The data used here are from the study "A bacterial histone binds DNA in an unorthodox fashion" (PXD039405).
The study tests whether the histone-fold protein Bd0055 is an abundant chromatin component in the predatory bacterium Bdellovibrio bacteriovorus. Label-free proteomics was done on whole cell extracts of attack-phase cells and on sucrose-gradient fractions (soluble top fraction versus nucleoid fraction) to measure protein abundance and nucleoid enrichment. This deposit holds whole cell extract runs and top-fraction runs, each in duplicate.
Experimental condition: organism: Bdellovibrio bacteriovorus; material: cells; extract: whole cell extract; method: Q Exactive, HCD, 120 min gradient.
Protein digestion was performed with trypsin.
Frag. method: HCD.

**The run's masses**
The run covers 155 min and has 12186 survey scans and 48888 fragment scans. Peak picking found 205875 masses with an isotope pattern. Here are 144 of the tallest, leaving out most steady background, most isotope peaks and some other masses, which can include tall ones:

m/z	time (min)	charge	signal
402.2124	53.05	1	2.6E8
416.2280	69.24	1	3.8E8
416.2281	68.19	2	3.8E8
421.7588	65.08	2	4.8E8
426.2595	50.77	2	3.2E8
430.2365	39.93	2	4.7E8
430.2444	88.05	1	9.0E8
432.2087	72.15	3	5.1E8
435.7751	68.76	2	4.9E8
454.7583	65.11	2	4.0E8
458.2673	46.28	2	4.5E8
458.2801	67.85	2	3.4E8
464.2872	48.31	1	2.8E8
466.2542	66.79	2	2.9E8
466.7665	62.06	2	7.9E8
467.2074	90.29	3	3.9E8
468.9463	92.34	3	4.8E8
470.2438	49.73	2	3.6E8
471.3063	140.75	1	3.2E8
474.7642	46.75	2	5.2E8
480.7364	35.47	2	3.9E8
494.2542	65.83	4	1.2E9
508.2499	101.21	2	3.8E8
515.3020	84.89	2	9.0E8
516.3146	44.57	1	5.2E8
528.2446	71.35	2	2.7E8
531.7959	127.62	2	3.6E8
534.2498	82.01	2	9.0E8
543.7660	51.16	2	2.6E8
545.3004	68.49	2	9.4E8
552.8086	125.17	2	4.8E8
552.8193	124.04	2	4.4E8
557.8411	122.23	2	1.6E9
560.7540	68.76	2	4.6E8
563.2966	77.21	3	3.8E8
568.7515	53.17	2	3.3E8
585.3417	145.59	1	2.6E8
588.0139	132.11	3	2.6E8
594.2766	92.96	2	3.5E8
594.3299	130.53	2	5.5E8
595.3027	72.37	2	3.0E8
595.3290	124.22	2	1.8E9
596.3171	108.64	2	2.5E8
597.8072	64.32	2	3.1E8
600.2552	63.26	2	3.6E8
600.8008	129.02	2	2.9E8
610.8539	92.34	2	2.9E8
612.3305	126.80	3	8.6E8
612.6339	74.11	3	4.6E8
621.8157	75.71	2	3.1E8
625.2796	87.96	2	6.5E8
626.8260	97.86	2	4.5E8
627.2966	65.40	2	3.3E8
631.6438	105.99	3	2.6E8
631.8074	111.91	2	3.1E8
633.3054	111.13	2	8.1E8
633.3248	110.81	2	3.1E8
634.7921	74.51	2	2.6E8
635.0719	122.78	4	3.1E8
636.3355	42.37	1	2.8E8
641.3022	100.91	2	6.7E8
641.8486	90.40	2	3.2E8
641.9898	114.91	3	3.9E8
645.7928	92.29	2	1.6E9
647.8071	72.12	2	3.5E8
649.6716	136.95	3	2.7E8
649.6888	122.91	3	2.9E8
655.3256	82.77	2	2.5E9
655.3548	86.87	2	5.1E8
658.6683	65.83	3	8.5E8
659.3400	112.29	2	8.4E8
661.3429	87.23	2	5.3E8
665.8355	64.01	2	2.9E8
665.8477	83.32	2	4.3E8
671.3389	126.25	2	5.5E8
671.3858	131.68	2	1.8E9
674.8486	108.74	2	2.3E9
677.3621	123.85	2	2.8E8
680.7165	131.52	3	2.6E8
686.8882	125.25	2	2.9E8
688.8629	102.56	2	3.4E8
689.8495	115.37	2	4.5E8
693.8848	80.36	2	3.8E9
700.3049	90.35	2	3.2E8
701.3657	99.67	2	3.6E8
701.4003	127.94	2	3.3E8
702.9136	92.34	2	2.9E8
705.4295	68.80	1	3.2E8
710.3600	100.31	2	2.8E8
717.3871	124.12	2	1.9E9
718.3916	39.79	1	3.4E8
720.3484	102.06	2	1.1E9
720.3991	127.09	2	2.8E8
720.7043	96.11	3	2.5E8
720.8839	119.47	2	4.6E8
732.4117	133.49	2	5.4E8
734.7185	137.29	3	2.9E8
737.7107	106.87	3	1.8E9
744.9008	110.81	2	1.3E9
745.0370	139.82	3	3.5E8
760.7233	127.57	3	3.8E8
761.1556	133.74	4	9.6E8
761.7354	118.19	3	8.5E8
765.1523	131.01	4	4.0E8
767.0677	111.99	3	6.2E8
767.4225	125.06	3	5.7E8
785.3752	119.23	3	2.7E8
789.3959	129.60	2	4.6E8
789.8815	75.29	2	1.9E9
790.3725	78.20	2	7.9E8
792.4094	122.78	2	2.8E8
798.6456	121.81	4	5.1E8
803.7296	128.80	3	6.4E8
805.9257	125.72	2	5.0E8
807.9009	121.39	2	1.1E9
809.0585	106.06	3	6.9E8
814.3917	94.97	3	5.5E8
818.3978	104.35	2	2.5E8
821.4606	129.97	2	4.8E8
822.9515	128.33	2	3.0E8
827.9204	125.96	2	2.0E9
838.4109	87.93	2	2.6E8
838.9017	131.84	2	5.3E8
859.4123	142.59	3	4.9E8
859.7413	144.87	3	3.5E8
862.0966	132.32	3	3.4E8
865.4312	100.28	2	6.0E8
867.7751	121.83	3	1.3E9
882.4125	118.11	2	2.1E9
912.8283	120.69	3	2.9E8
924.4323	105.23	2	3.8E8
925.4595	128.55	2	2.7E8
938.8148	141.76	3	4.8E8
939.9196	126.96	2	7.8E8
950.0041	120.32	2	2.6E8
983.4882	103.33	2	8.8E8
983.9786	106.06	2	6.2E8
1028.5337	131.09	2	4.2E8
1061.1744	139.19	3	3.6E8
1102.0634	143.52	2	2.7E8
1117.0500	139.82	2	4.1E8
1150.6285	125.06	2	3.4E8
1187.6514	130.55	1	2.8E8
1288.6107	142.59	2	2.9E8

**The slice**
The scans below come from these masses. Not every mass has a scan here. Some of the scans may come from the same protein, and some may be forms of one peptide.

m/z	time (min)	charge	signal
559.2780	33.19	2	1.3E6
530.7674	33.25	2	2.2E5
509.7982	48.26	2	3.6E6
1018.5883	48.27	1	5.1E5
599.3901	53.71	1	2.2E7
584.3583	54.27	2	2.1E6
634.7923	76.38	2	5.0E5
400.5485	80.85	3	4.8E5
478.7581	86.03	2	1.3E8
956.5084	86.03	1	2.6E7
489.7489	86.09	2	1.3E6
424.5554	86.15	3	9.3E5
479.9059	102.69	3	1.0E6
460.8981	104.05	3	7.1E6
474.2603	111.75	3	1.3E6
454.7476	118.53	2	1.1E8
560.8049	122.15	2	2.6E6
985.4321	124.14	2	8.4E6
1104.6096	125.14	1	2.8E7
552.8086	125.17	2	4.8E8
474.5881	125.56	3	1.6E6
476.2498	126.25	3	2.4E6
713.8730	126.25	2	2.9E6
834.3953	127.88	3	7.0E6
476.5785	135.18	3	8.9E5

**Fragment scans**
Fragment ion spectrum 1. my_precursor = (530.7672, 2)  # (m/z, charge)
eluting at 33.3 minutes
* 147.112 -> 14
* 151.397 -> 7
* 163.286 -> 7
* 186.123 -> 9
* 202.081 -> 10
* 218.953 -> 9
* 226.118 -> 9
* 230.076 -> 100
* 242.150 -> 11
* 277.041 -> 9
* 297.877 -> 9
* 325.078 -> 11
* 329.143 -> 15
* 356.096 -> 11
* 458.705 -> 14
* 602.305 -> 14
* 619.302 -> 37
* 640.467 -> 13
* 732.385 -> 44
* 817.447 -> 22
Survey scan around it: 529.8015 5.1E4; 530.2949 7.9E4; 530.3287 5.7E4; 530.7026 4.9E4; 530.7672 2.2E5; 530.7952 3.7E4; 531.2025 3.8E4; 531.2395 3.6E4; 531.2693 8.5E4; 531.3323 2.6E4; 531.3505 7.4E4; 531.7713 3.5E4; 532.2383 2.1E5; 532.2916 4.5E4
Explained peaks: 147.112 = y1, 619.302 = y5, 732.385 = y6, 230.076 = b2, 329.143 = b3, 202.081 = a2
Putative peptide: DNVIDKNDK (0.99)

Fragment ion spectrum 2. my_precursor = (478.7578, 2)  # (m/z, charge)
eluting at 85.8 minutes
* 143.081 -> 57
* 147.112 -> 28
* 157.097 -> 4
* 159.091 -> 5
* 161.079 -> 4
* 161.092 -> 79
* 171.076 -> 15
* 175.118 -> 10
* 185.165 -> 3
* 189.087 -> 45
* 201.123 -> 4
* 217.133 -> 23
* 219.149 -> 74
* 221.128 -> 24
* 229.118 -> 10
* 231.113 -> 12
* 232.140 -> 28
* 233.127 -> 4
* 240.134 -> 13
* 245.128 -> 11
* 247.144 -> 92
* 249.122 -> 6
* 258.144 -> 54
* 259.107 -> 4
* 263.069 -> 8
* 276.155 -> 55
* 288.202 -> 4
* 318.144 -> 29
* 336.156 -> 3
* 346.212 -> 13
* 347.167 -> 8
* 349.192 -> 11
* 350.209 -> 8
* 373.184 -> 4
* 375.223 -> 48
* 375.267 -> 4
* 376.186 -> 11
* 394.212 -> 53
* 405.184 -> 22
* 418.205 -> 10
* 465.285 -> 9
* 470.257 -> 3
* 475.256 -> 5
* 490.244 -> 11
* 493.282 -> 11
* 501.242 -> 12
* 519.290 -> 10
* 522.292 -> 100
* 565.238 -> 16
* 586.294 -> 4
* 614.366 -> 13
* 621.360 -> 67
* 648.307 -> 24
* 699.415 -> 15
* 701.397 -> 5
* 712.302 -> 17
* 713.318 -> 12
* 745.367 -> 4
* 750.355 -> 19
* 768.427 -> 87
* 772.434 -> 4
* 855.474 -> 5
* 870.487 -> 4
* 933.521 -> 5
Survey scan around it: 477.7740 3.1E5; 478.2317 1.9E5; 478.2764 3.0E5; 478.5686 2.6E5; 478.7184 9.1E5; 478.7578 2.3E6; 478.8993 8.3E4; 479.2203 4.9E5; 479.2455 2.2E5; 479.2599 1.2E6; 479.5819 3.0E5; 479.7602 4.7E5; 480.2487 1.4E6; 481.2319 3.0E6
Explained peaks: 147.112 = y1, 276.155 = y2, 375.223 = y3, 522.292 = y4, 621.360 = y5, 768.427 = y6, 189.087 = b2, 336.156 = b3, 258.144 = y2-H2O, 171.076 = b2-H2O, 318.144 = b3-H2O, 161.092 = a2, 201.123 = internal VE-CO, 219.149 = internal FV-CO, 221.128 = internal TF-CO, 229.118 = internal VE, 231.113 = internal TF-H2O, 247.144 = internal FV, 249.122 = internal TF, 346.212 = internal VFV, 376.186 = internal FVE, 394.212 = internal FVF, 475.256 = internal VFVE, 493.282 = internal FVFV
Putative peptide: STFVFVEK (0.99)

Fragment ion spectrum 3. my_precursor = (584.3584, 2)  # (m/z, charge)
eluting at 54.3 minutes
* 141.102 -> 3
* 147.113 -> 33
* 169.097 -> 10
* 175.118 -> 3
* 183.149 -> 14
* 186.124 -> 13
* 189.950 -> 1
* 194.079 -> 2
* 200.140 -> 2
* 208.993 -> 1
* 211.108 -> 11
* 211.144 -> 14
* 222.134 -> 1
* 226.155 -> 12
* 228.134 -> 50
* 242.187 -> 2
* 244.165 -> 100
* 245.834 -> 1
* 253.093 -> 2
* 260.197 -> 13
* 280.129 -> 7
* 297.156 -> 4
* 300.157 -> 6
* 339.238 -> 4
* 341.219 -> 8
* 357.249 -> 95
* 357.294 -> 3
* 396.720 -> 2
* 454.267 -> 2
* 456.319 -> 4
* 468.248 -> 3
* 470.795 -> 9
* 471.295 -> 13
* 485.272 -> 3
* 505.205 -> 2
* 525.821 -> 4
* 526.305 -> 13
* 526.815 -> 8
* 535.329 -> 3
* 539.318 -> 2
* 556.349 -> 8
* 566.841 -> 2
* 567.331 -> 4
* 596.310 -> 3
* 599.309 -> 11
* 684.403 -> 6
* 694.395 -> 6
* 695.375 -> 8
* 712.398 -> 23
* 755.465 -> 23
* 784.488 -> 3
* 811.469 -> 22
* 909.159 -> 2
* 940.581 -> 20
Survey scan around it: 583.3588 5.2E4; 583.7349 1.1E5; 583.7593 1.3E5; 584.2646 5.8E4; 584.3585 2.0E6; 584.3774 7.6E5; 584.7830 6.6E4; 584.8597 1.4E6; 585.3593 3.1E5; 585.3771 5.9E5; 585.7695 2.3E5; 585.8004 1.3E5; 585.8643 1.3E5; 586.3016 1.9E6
Explained peaks: 147.113 = y1, 260.197 = y2, 357.249 = y3, 456.319 = y4, 755.465 = y7, 940.581 = y8, 470.795 = y8(2+), 228.134 = b2, 599.309 = b5, 300.157 = b5(2+), 712.398 = b6, 811.469 = b7, 242.187 = y2-H2O, 339.238 = y3-H2O, 525.821 = y9-H2O(2+), 526.305 = y9-NH3(2+), 211.108 = b2-NH3, 695.375 = b6-NH3, 200.140 = a2, 684.403 = a6, 183.149 = internal PL-CO, 211.144 = internal PL, 485.272 = internal K(+57.02)GEL
Putative peptide: VQK(+57.02)GELVPLK (0.75); or other (0.25)

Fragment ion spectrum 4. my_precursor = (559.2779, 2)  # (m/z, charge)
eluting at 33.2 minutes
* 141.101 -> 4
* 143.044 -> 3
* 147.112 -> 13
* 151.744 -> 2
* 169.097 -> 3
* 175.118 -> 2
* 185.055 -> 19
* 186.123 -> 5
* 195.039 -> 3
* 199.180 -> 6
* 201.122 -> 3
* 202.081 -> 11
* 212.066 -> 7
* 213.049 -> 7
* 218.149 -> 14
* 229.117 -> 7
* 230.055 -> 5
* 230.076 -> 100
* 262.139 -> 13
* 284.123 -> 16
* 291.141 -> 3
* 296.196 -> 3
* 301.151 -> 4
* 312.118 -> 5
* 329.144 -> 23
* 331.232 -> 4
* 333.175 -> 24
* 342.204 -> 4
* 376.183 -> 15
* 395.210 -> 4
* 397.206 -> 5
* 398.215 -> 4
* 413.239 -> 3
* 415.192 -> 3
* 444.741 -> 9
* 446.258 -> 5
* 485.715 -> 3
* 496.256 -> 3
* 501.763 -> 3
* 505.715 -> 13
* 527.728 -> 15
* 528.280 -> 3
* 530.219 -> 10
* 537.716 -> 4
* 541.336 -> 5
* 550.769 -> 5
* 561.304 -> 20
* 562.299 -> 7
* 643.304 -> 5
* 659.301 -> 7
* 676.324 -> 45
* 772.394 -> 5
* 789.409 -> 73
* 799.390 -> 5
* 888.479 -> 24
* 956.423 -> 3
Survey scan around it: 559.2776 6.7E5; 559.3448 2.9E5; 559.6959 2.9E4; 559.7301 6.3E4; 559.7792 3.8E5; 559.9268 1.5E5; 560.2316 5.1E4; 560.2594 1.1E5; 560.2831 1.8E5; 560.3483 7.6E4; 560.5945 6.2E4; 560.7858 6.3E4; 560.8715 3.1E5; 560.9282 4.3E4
Relative to scan 1, the neutral mass is about 57.02 Da heavier. The peaks in common include that scan's b2, b3 and y1. Moved by the same mass: that scan's y5 to 676.324, y6 to 789.409.
Explained peaks: 147.112 = y1, 262.139 = y2, 376.183 = y3, 561.304 = y4, 676.324 = y5, 789.409 = y6, 395.210 = y6(2+), 888.479 = y7, 444.741 = y7(2+), 501.763 = y8(2+), 230.076 = b2, 329.144 = b3, 659.301 = y5-NH3, 212.066 = b2-H2O, 213.049 = b2-NH3, 312.118 = b3-NH3, 202.081 = a2, 301.151 = a3, 550.769 = prec-NH3(2+), 201.122 = internal ID-CO, 229.117 = internal ID, 415.192 = internal DK(+57.02)N, 528.280 = internal IDK(+57.02)N, 530.219 = internal DK(+57.02)ND
Putative peptide: DNVIDK(+57.02)NDK (0.75); or other (0.25)

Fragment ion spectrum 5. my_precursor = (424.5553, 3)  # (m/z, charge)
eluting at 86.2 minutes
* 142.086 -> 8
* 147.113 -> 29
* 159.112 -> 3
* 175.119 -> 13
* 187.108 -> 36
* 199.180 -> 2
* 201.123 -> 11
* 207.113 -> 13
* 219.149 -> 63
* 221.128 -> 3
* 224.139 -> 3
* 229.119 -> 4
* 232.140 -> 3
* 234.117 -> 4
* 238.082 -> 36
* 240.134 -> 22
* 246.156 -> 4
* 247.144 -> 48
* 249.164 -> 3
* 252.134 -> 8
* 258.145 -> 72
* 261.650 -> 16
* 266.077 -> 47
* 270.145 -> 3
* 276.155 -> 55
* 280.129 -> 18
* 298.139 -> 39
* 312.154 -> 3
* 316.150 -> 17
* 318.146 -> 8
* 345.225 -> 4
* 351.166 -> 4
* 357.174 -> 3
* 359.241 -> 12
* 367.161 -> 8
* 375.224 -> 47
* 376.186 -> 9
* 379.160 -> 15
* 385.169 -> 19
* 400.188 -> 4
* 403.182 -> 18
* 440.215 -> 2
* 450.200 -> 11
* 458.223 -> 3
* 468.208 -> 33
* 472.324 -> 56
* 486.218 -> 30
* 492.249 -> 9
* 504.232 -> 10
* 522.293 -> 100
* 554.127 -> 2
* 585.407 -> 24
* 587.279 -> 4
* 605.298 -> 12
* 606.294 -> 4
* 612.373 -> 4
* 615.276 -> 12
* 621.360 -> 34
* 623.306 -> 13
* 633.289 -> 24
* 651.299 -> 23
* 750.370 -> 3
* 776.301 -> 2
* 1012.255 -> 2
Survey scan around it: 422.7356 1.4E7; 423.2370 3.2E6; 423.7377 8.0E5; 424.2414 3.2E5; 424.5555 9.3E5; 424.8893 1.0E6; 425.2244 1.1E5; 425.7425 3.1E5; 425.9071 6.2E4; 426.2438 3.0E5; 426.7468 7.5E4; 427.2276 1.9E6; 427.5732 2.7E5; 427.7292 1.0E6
Against scan 2, the neutral mass is about 315.14 Da heavier. Recurring here: scan 2's y1, y2, y3, y4 and y5. Shifted by that mass: that scan's b2 to 504.232 (b4 here), b3 to 651.299 (b5 here).
Explained peaks: 147.113 = y1, 276.155 = y2, 375.224 = y3, 522.293 = y4, 261.650 = y4(2+), 621.360 = y5, 316.150 = b2, 403.182 = b3, 504.232 = b4, 651.299 = b5, 750.370 = b6, 258.145 = y2-H2O, 298.139 = b2-H2O, 385.169 = b3-H2O, 486.218 = b4-H2O, 633.289 = b5-H2O, 440.215 = b7-H2O(2+), 623.306 = a5, 201.123 = internal VE-CO, 219.149 = internal FV-CO, 229.119 = internal VE, 247.144 = internal FV, 376.186 = internal FVE
Putative peptide: EK(+58.01)STFVFVEK (0.75); or other (0.25)

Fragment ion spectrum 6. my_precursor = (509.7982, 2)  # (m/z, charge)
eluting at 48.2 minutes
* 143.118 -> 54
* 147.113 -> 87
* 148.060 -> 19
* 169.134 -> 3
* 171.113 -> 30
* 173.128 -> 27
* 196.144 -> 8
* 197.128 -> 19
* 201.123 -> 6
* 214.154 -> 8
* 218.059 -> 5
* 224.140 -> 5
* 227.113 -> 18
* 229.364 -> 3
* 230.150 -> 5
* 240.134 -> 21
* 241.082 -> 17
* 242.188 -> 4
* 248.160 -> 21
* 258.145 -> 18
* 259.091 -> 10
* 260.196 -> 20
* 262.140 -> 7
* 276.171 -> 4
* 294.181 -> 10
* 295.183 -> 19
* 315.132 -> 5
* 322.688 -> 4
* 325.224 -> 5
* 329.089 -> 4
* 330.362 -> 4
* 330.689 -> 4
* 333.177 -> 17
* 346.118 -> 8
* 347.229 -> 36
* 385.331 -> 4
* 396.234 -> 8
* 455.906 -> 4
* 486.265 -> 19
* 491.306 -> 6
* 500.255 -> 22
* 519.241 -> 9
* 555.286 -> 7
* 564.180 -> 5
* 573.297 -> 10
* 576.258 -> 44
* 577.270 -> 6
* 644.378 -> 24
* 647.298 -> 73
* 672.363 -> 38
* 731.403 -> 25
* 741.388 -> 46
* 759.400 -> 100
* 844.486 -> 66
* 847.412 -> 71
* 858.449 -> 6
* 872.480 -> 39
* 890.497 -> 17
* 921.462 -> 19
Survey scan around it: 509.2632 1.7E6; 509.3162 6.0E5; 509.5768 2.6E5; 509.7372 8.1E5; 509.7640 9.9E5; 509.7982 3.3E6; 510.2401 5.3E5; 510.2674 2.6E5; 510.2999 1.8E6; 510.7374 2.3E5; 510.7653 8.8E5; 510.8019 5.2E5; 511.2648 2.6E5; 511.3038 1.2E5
Explained peaks: 147.113 = y1, 260.196 = y2, 347.229 = y3, 486.265 = b4, 573.297 = b5, 672.363 = b6, 759.400 = b7, 872.480 = b8, 242.188 = y2-H2O, 227.113 = b2-NH3, 555.286 = b5-H2O, 741.388 = b7-H2O, 731.403 = a7, 844.486 = a8
Putative peptide: SRIESVSLK (0.99)

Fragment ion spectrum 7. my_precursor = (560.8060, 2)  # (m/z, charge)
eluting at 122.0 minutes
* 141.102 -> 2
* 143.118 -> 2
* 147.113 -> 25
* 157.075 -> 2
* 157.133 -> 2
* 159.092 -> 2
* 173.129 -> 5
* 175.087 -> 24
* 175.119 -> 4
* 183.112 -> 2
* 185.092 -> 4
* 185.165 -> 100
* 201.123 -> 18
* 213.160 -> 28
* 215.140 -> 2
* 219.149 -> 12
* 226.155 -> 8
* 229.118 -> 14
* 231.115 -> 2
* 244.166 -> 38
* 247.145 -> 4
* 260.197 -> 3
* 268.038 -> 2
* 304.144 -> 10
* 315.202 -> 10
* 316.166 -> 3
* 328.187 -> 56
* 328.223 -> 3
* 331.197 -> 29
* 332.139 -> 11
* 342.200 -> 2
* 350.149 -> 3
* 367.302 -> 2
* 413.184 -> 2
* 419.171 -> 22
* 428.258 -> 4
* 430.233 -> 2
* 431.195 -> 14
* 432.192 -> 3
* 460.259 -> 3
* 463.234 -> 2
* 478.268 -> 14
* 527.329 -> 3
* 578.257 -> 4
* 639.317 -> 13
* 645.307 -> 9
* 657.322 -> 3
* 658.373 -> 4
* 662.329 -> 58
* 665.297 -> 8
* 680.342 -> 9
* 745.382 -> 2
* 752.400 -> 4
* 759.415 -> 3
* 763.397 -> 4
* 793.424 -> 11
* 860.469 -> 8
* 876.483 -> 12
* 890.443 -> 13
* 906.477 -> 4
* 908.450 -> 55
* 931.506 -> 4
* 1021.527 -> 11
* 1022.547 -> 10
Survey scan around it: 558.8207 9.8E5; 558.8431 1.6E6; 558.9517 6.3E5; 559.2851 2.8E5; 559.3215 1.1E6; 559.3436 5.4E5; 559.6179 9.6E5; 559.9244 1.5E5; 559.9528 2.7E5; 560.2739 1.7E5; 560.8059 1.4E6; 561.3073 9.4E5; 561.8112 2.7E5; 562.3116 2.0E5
Explained peaks: 147.113 = y1, 244.166 = y2, 331.197 = y3, 478.268 = y4, 680.342 = y5, 793.424 = y6, 908.450 = y7, 1021.527 = y8, 213.160 = b2, 328.187 = b3, 226.155 = y2-H2O, 460.259 = y4-H2O, 662.329 = y5-H2O, 890.443 = y7-H2O, 185.165 = a2, 185.092 = internal SP, 201.123 = internal ID-CO, 229.118 = internal ID, 316.166 = internal LW(+15.99), 342.200 = internal IDL, 350.149 = internal W(+15.99)F, 431.195 = internal DLW(+15.99), 463.234 = internal LW(+15.99)F, 578.257 = internal DLW(+15.99)F, 159.092 = W immonium
Putative peptide: VIDLW(+15.99)FSPK (0.90)

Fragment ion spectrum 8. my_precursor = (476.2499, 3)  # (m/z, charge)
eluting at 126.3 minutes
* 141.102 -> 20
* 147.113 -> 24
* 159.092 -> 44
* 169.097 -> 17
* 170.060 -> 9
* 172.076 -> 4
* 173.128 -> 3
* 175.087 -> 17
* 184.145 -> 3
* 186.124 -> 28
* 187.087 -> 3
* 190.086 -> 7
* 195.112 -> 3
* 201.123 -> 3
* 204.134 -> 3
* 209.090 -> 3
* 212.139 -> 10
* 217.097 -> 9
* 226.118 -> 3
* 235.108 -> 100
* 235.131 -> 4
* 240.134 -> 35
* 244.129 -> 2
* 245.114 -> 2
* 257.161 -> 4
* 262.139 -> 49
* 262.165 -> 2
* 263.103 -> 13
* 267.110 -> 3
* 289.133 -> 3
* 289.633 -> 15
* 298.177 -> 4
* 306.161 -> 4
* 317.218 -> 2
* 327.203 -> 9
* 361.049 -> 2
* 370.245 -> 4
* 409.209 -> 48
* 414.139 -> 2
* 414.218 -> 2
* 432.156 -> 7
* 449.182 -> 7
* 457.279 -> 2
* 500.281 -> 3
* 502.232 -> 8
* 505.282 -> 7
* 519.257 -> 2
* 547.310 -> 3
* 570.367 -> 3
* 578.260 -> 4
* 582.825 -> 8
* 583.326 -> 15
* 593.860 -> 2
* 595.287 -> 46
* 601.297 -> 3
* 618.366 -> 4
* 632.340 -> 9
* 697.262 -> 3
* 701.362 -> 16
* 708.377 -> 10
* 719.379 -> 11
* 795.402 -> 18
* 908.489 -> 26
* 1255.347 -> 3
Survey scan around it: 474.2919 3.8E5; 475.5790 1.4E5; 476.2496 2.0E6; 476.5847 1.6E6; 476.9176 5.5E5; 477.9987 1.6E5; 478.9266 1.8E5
Explained peaks: 147.113 = y1, 262.139 = y2, 409.209 = y3, 595.287 = y4, 708.377 = y5, 795.402 = y6, 908.489 = y7, 547.310 = y8(2+), 582.825 = y9(2+), 263.103 = b2, 519.257 = b4, 632.340 = b5, 719.379 = b6, 244.129 = y2-H2O, 245.114 = y2-NH3, 578.260 = y4-NH3, 289.633 = y4-NH3(2+), 502.232 = b4-NH3, 701.362 = b6-H2O, 235.108 = a2, 173.128 = internal LS-CO, 201.123 = internal LS, 257.161 = internal AK(+57.02), 370.245 = internal AK(+57.02)L, 449.182 = internal WFD, 457.279 = internal AK(+57.02)LS, 159.092 = W immonium
Putative peptide: DFAK(+57.02)LSLWFDK (0.90)

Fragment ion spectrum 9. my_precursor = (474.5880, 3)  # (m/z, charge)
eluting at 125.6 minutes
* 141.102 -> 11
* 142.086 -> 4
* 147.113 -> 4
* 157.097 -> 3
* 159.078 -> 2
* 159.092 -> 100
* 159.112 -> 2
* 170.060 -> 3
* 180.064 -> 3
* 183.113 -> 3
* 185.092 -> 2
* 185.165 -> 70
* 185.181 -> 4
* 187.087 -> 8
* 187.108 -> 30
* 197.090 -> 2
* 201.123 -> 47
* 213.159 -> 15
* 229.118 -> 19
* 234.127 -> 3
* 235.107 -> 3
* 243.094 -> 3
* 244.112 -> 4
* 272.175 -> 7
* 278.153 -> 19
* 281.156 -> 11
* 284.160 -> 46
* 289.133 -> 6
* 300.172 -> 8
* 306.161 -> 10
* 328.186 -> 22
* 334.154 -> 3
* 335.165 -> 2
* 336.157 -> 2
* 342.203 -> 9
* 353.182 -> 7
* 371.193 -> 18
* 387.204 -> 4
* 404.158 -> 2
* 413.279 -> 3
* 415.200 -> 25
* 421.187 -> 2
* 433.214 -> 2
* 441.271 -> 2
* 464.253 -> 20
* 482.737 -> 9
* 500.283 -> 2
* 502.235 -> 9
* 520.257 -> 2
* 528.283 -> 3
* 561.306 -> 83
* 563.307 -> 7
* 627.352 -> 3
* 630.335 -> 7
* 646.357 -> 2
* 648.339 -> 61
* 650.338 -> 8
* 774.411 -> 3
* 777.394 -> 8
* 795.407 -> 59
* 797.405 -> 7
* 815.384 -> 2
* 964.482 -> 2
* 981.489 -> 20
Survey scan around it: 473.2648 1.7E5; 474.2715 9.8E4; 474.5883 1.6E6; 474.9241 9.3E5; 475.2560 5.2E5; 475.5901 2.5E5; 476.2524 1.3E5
Compared with scan 7, the neutral mass is about 301.14 Da heavier. The peaks in common include that scan's b2, b3 and y1. Shifted by that mass: that scan's y5 to 981.489 (y7 here).
Explained peaks: 147.113 = y1, 278.153 = y2, 464.253 = y3, 561.306 = y4, 281.156 = y4(2+), 648.339 = y5, 795.407 = y6, 981.489 = y7, 213.159 = b2, 328.186 = b3, 441.271 = b4, 627.352 = b5, 774.411 = b6, 777.394 = y6-H2O, 482.737 = y7-NH3(2+), 185.165 = a2, 413.279 = a4, 157.097 = internal SP-CO, 185.092 = internal SP, 201.123 = internal ID-CO, 229.118 = internal ID, 235.107 = internal FS, 272.175 = internal LW-CO, 284.160 = internal PK(+58.01), 300.172 = internal LW, 306.161 = internal WF-CO, 334.154 = internal WF, 342.203 = internal IDL, 353.182 = internal SPK(+58.01)-H2O, 371.193 = internal SPK(+58.01), 415.200 = internal DLW, 421.187 = internal WFS, 502.235 = internal SPK(+58.01)M, 528.283 = internal IDLW, 159.092 = W immonium
Putative peptide: VIDLWFSPK(+58.01)MK (0.75); or other (0.25)

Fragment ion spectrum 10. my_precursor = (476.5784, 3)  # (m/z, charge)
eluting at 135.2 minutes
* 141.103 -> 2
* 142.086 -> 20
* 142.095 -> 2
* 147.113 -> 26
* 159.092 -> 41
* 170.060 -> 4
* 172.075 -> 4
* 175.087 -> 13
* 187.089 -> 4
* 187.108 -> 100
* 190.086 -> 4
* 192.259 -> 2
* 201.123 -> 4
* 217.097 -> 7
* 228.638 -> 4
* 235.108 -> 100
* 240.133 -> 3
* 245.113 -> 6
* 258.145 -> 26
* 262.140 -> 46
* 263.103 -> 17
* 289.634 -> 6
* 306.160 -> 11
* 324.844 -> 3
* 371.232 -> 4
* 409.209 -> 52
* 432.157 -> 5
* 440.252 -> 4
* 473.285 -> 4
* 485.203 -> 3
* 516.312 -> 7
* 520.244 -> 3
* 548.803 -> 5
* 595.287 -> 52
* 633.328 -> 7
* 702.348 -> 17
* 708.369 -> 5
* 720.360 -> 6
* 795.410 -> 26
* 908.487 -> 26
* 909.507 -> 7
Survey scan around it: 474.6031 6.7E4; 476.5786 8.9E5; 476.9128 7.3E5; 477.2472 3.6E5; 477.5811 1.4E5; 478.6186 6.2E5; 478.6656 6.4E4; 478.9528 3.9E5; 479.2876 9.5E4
Against scan 8, the neutral mass is about 0.99 Da heavier. Shared peaks include that scan's b2, y1, y2, y3, y4, y5, y6 and y7. Shifted by that mass: that scan's b4 to 520.244, b5 to 633.328, b6 to 720.360.
Explained peaks: 147.113 = y1, 262.140 = y2, 409.209 = y3, 595.287 = y4, 708.369 = y5, 795.410 = y6, 908.487 = y7, 263.103 = b2, 520.244 = b4, 633.328 = b5, 720.360 = b6, 245.113 = y2-NH3, 289.634 = y4-NH3(2+), 702.348 = b6-H2O, 235.108 = a2, 201.123 = internal LS, 258.145 = internal AK(+58.01), 371.232 = internal AK(+58.01)L, 159.092 = W immonium
Putative peptide: DFAK(+58.01)LSLWFDK (0.75); or other (0.25)

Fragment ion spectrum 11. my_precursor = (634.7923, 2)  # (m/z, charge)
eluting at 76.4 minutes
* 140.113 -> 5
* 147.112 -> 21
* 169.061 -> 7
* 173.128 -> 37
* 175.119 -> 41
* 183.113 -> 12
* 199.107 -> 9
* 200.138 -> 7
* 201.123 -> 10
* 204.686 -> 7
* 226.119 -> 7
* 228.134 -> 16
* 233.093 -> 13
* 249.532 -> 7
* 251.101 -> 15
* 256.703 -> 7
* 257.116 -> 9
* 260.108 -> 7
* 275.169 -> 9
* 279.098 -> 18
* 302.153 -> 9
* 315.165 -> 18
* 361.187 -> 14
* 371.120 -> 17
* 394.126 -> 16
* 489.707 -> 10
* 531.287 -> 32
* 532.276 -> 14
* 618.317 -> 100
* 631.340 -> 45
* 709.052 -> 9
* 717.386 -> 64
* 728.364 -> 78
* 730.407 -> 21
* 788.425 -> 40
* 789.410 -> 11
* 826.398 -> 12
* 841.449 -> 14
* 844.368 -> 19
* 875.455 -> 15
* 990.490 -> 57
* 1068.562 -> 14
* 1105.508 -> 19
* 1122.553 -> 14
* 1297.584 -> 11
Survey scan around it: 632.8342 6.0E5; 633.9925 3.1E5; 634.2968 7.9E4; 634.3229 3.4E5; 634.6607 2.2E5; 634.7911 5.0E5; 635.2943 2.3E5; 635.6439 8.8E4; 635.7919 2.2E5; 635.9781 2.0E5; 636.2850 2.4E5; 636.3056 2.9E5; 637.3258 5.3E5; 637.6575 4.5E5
Explained peaks: 175.119 = y1, 361.187 = y3, 531.287 = y5, 618.317 = y6, 717.386 = y7, 788.425 = y8, 875.455 = y9, 990.490 = y10, 1105.508 = y11, 279.098 = b2, 394.126 = b3, 251.101 = a2, 315.165 = internal AVSG
Putative peptide: YDDSAVSGIADR (0.99)

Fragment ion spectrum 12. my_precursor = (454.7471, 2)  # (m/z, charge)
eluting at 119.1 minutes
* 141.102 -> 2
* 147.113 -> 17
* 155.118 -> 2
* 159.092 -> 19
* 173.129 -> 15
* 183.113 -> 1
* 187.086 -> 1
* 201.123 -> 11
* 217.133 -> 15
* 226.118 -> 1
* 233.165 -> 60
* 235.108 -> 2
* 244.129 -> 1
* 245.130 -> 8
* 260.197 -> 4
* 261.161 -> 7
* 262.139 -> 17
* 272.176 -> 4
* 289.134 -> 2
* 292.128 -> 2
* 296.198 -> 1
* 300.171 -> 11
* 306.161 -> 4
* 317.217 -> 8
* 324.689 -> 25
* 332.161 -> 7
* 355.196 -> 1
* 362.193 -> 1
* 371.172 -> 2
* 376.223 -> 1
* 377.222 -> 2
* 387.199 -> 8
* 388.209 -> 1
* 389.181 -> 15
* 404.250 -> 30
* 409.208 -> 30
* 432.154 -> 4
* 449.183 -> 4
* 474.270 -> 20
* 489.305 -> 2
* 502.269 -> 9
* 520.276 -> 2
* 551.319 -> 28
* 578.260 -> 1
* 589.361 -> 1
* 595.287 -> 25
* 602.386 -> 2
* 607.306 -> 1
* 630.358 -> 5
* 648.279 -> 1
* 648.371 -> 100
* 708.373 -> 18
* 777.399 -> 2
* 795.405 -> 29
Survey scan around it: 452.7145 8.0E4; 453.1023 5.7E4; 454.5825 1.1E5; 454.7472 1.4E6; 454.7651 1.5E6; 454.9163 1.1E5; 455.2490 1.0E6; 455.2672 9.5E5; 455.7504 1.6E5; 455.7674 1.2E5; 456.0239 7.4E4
Compared with scan 8, this peptide measures about 518.25 Da lighter. Recurring here: that scan's y1, y2, y3, y4, y5 and y6.
Explained peaks: 147.113 = y1, 262.139 = y2, 409.208 = y3, 595.287 = y4, 708.373 = y5, 795.405 = y6, 201.123 = b2, 244.129 = y2-H2O, 578.260 = y4-NH3, 777.399 = y6-H2O, 183.113 = b2-H2O, 296.198 = b3-H2O, 173.129 = a2, 387.199 = internal SLW, 449.183 = internal WFD, 159.092 = W immonium
Putative peptide: LSLWFDK (0.99)
Probable second peptide in the scan: LFPFSGLK, charge 2, m/z 454.77; its peaks: 260.197 = y2, 261.161 = b2, 317.217 = y3, 404.250 = y4, 551.319 = y5, 648.371 = y6

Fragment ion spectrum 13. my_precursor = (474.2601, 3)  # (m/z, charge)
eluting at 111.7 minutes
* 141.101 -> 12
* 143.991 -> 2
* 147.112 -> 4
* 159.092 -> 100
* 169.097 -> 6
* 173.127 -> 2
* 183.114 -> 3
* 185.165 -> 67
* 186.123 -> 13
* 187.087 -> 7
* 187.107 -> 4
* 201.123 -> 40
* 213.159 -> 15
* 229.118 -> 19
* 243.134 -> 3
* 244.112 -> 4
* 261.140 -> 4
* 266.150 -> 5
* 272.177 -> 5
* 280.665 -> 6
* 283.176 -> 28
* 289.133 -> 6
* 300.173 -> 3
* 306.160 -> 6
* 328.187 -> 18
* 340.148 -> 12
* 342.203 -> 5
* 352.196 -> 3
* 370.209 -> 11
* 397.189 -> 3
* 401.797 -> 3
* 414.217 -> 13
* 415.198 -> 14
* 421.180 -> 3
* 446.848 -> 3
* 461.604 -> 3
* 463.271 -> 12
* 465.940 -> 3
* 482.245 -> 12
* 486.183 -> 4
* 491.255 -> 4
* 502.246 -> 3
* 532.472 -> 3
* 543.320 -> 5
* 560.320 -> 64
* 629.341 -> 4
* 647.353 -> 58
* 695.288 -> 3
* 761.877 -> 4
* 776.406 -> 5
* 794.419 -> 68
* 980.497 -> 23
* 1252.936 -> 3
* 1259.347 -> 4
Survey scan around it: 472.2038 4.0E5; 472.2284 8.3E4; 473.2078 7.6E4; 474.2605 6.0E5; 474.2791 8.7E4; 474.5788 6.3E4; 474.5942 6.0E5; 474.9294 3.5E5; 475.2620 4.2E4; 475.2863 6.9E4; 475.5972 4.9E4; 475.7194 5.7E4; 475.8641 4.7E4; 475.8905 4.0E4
Compared with scan 7, this peptide measures about 300.16 Da heavier. The peaks in common include that scan's b2, b3 and y1. Moved by the same mass: scan 7's y5 to 980.497 (y7 here).
Explained peaks: 147.112 = y1, 463.271 = y3, 560.320 = y4, 280.665 = y4(2+), 647.353 = y5, 794.419 = y6, 980.497 = y7, 213.159 = b2, 328.187 = b3, 629.341 = y5-H2O, 776.406 = y6-H2O, 482.245 = y7-NH3(2+), 185.165 = a2, 201.123 = internal ID-CO, 229.118 = internal ID, 283.176 = internal PK(+57.02), 342.203 = internal IDL, 352.196 = internal SPK(+57.02)-H2O, 370.209 = internal SPK(+57.02), 414.217 = internal PK(+57.02)M, 415.198 = internal DLW, 159.092 = W immonium
Putative peptide: VIDLWFSPK(+57.02)MK (0.65); or VIDLWFSPKMK(+57.02) (0.10); or other (0.25)

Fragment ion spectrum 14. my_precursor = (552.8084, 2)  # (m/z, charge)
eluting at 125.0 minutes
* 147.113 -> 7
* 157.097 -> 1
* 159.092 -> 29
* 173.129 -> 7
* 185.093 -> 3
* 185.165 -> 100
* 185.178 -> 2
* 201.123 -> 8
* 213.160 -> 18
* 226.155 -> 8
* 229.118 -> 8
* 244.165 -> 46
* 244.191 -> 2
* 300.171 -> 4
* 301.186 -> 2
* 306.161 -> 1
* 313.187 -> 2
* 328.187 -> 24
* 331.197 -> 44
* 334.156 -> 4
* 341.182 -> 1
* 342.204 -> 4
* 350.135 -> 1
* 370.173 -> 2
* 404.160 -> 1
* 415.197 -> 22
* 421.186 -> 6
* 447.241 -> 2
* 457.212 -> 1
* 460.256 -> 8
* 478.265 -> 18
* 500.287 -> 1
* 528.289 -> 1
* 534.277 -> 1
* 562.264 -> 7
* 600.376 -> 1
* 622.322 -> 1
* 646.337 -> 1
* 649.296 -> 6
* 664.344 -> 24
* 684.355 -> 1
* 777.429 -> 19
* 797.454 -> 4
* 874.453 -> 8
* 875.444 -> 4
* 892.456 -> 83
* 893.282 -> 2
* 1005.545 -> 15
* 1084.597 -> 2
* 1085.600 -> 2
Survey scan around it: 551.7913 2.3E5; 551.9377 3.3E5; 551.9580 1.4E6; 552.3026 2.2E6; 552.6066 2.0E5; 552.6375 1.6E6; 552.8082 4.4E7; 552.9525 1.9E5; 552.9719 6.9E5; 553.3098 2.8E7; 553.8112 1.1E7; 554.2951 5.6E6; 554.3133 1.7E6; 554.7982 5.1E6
Relative to scan 7, the neutral mass is about 16.00 Da lighter. Recurring here: scan 7's b2, b3, y1, y2, y3 and y4. Shifted by that mass: scan 7's y5 to 664.344, y6 to 777.429, y7 to 892.456, y8 to 1005.545.
Explained peaks: 147.113 = y1, 244.165 = y2, 331.197 = y3, 478.265 = y4, 664.344 = y5, 777.429 = y6, 892.456 = y7, 1005.545 = y8, 213.160 = b2, 328.187 = b3, 226.155 = y2-H2O, 313.187 = y3-H2O, 460.256 = y4-H2O, 646.337 = y5-H2O, 874.453 = y7-H2O, 185.165 = a2, 157.097 = internal SP-CO, 185.093 = internal SP, 201.123 = internal ID-CO, 229.118 = internal ID, 300.171 = internal LW, 306.161 = internal WF-CO, 334.156 = internal WF, 342.204 = internal IDL, 415.197 = internal DLW, 421.186 = internal WFS, 447.241 = internal LWF, 562.264 = internal DLWF, 159.092 = W immonium
Putative peptide: VIDLWFSPK (0.99)

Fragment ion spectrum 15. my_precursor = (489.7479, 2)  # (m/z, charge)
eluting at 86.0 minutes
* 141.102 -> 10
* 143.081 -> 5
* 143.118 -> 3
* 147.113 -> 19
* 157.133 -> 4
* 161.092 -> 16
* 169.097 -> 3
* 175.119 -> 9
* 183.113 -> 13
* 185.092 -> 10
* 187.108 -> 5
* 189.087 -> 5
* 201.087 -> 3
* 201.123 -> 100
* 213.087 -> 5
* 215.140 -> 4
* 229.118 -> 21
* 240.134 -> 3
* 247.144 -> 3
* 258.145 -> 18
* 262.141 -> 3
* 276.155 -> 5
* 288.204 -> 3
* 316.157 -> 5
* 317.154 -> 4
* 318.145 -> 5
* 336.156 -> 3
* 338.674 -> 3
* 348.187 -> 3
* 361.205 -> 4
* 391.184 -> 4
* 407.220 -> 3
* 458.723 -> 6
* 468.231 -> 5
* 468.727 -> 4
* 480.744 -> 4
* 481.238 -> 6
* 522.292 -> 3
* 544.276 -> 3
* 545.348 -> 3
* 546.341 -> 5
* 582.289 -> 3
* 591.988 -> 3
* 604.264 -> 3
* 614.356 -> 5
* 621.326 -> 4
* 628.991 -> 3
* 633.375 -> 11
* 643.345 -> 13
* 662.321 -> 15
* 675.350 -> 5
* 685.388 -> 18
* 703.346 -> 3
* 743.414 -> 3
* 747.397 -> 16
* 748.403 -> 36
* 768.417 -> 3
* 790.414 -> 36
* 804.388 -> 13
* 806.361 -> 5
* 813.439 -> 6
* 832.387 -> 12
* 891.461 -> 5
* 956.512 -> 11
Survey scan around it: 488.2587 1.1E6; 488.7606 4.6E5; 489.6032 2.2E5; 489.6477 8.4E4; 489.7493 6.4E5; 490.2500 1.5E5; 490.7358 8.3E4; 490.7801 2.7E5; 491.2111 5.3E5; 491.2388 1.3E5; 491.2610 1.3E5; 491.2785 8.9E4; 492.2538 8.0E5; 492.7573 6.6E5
Explained peaks: no ion series assigned
Putative peptide: unassigned

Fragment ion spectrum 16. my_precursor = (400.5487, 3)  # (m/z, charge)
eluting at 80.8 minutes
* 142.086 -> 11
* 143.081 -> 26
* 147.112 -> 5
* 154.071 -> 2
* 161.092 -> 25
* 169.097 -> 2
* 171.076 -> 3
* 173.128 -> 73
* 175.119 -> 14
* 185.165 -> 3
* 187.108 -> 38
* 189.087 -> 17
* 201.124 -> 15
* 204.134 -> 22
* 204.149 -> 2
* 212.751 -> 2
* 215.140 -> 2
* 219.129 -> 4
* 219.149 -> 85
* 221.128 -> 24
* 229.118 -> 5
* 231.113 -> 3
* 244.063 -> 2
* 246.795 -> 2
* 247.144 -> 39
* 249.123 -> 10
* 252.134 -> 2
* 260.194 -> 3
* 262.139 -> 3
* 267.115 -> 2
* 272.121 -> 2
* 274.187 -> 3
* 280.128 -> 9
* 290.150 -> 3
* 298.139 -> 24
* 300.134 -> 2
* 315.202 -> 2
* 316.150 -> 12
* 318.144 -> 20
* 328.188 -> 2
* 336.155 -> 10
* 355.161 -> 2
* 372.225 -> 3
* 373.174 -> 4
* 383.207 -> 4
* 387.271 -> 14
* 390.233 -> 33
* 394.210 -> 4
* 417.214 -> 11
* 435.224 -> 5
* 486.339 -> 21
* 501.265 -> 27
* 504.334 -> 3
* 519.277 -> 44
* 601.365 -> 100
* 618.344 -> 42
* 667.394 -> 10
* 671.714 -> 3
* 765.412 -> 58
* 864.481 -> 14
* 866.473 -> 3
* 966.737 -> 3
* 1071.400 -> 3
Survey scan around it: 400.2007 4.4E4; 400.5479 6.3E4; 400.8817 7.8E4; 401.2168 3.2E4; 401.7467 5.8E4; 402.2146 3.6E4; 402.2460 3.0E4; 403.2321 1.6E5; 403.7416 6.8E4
Relative to scan 2, this peptide measures about 243.12 Da heavier. Shared peaks include scan 2's b2, b3 and y1. Shifted by that mass: that scan's y2 to 519.277 (y4 here), y3 to 618.344 (y5 here), y4 to 765.412 (y6 here), y5 to 864.481 (y7 here).
Explained peaks: 147.112 = y1, 204.134 = y2, 390.233 = y3, 519.277 = y4, 618.344 = y5, 765.412 = y6, 383.207 = y6(2+), 864.481 = y7, 189.087 = b2, 336.155 = b3, 435.224 = b4, 187.108 = y2-NH3, 372.225 = y3-H2O, 501.265 = y4-H2O, 171.076 = b2-H2O, 318.144 = b3-H2O, 417.214 = b4-H2O, 161.092 = a2, 201.124 = internal VE-CO, 219.149 = internal FV-CO, 221.128 = internal TF-CO, 229.118 = internal VE, 231.113 = internal TF-H2O, 247.144 = internal FV, 249.123 = internal TF, 298.139 = internal EK(+58.01)-H2O, 316.150 = internal EK(+58.01), 355.161 = internal EK(+58.01)G-H2O, 373.174 = internal EK(+58.01)G, 394.210 = internal FVF
Putative peptide: STFVFVEK(+58.01)GK (0.75); or other (0.25)

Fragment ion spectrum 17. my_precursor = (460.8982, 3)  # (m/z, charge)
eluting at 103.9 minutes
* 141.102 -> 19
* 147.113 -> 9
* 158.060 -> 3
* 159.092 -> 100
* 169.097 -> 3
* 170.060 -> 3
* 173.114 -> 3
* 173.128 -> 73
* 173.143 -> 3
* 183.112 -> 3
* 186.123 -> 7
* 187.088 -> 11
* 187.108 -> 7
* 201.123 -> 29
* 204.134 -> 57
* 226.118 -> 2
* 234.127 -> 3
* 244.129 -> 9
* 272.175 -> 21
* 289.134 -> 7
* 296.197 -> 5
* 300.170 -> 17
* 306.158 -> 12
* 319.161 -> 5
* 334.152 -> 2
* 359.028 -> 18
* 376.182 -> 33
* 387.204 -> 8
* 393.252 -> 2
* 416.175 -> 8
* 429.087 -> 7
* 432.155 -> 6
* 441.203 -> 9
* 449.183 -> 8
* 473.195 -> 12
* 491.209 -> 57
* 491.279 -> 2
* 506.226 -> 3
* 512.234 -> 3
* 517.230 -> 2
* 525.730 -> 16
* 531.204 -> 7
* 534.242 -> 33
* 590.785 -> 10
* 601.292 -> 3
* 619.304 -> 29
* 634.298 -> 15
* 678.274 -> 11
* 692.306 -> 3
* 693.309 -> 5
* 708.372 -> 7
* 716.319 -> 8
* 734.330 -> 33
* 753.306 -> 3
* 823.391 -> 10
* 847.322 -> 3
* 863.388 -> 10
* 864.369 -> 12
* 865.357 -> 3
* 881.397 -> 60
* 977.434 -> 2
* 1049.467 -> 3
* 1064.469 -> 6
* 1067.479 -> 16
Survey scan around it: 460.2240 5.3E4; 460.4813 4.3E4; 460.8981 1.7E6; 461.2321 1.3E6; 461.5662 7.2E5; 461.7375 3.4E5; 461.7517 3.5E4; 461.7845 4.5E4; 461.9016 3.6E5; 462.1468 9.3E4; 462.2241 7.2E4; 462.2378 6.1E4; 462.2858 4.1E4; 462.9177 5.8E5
Compared with scan 12, this peptide measures about 472.19 Da heavier. Shared peaks include scan 12's b2 and y1. Shifted by that mass: that scan's y2 to 734.330 (y7 here), y3 to 881.397 (y8 here), y4 to 1067.479 (y9 here).
Explained peaks: 147.113 = y1, 204.134 = y2, 319.161 = y3, 376.182 = y4, 491.209 = y5, 619.304 = y6, 734.330 = y7, 881.397 = y8, 441.203 = y8(2+), 1067.479 = y9, 534.242 = y9(2+), 590.785 = y10(2+), 634.298 = y11(2+), 201.123 = b2, 186.123 = y2-H2O, 187.108 = y2-NH3, 473.195 = y5-H2O, 601.292 = y6-H2O, 716.319 = y7-H2O, 863.388 = y8-H2O, 864.369 = y8-NH3, 1049.467 = y9-H2O, 525.730 = y9-NH3(2+), 183.112 = b2-H2O, 296.197 = b3-H2O, 173.128 = a2, 244.129 = internal DK, 272.175 = internal LW-CO, 300.170 = internal LW, 306.158 = internal WF-CO, 334.152 = internal WF, 387.204 = internal SLW, 416.175 = internal DKN(+0.98)G, 449.183 = internal WFD, 506.226 = internal FDKN(+0.98), 159.092 = W immonium
Putative peptide: LSLWFDKN(+0.98)GDGK (0.99)

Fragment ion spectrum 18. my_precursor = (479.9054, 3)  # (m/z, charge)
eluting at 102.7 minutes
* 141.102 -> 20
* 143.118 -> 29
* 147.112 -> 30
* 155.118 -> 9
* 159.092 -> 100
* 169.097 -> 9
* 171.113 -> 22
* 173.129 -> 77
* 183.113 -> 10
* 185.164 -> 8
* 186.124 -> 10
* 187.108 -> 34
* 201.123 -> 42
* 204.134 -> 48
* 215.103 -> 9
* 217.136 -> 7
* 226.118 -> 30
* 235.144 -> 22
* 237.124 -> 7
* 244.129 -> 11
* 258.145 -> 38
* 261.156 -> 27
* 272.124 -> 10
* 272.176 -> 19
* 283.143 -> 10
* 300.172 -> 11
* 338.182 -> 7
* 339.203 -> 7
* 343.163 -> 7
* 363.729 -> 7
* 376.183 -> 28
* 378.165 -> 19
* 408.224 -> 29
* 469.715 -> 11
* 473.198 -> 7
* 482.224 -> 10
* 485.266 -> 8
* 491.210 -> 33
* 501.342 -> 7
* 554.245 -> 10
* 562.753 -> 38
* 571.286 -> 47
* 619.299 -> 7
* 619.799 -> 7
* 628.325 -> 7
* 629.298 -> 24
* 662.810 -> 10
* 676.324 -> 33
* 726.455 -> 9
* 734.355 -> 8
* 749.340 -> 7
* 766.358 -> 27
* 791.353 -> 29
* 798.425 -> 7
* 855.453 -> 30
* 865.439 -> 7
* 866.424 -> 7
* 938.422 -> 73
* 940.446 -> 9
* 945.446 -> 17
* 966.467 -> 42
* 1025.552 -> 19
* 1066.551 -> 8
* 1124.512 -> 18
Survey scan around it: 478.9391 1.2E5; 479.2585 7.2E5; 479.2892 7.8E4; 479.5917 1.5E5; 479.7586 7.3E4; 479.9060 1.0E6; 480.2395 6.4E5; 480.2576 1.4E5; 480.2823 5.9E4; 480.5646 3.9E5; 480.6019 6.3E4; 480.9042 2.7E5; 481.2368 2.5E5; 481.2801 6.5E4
Against scan 17, this peptide measures about 57.02 Da heavier. The peaks in common include that scan's b2, y1, y2 and y4. Shifted by that mass, divided by the ion's charge: scan 17's y6 to 676.324, y7 to 791.353, y8 to 938.422, y8(2+) to 469.715, y9 to 1124.512.
Explained peaks: 147.112 = y1, 204.134 = y2, 376.183 = y4, 676.324 = y6, 791.353 = y7, 938.422 = y8, 469.715 = y8(2+), 1124.512 = y9, 562.753 = y9(2+), 619.299 = y10(2+), 662.810 = y11(2+), 201.123 = b2, 186.124 = y2-H2O, 187.108 = y2-NH3, 473.198 = y5-NH3, 554.245 = y9-NH3(2+), 183.113 = b2-H2O, 173.129 = a2, 272.176 = internal LW-CO, 300.172 = internal LW, 159.092 = W immonium, 619.799 = y10(2+)+i
Putative peptide: LSLWFDK(+58.01)NGDGK (0.75); or other (0.25)

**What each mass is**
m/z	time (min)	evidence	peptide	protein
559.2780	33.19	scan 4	DNVIDK(+57.02)NDK (uncertain)	EF-hand domain-containing protein (Q6MJP7), if the peptide is right
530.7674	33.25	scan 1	DNVIDKNDK	EF-hand domain-containing protein (Q6MJP7)
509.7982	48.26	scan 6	SRIESVSLK	EF-hand domain-containing protein (Q6MJP7)
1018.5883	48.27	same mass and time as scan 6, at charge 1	SRIESVSLK	EF-hand domain-containing protein (Q6MJP7)
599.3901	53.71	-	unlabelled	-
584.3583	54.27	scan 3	VQK(+57.02)GELVPLK (uncertain)	EF-hand domain-containing protein (Q6MJP7), if the peptide is right
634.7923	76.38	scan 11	YDDSAVSGIADR	EF-hand domain-containing protein (Q6MJP7)
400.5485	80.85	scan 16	STFVFVEK(+58.01)GK (uncertain)	EF-hand domain-containing protein (Q6MJP7), if the peptide is right
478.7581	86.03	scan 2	STFVFVEK	EF-hand domain-containing protein (Q6MJP7)
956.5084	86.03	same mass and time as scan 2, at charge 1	STFVFVEK	EF-hand domain-containing protein (Q6MJP7)
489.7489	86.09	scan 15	unlabelled	-
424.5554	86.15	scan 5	EK(+58.01)STFVFVEK (uncertain)	EF-hand domain-containing protein (Q6MJP7), if the peptide is right
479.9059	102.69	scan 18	LSLWFDK(+58.01)NGDGK (uncertain)	EF-hand domain-containing protein (Q6MJP7), if the peptide is right
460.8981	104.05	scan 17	LSLWFDKN(+0.98)GDGK	EF-hand domain-containing protein (Q6MJP7)
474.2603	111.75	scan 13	VIDLWFSPK(+57.02)MK (uncertain)	EF-hand domain-containing protein (Q6MJP7), if the peptide is right
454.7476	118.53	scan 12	LSLWFDK	EF-hand domain-containing protein (Q6MJP7)
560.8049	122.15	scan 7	VIDLW(+15.99)FSPK	EF-hand domain-containing protein (Q6MJP7)
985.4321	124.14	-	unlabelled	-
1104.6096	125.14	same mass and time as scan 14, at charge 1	VIDLWFSPK	EF-hand domain-containing protein (Q6MJP7)
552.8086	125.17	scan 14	VIDLWFSPK	EF-hand domain-containing protein (Q6MJP7)
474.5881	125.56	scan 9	VIDLWFSPK(+58.01)MK (uncertain)	EF-hand domain-containing protein (Q6MJP7), if the peptide is right
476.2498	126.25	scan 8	DFAK(+57.02)LSLWFDK	EF-hand domain-containing protein (Q6MJP7)
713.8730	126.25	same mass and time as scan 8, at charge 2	DFAK(+57.02)LSLWFDK	EF-hand domain-containing protein (Q6MJP7)
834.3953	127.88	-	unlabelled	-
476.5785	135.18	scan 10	DFAK(+58.01)LSLWFDK (uncertain)	EF-hand domain-containing protein (Q6MJP7), if the peptide is right

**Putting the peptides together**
- Scans 1, 2, 6, 7, 8, 11, 12, 14 and 17: 8 peptides of EF-hand domain-containing protein (Bd2723, Q6MJP7). These scans cover residues 297-321, 332-352, 359-366 and 374-382 of its 384 residues. Scans 3, 4, 5, 9, 10, 13, 16 and 18 may belong here too.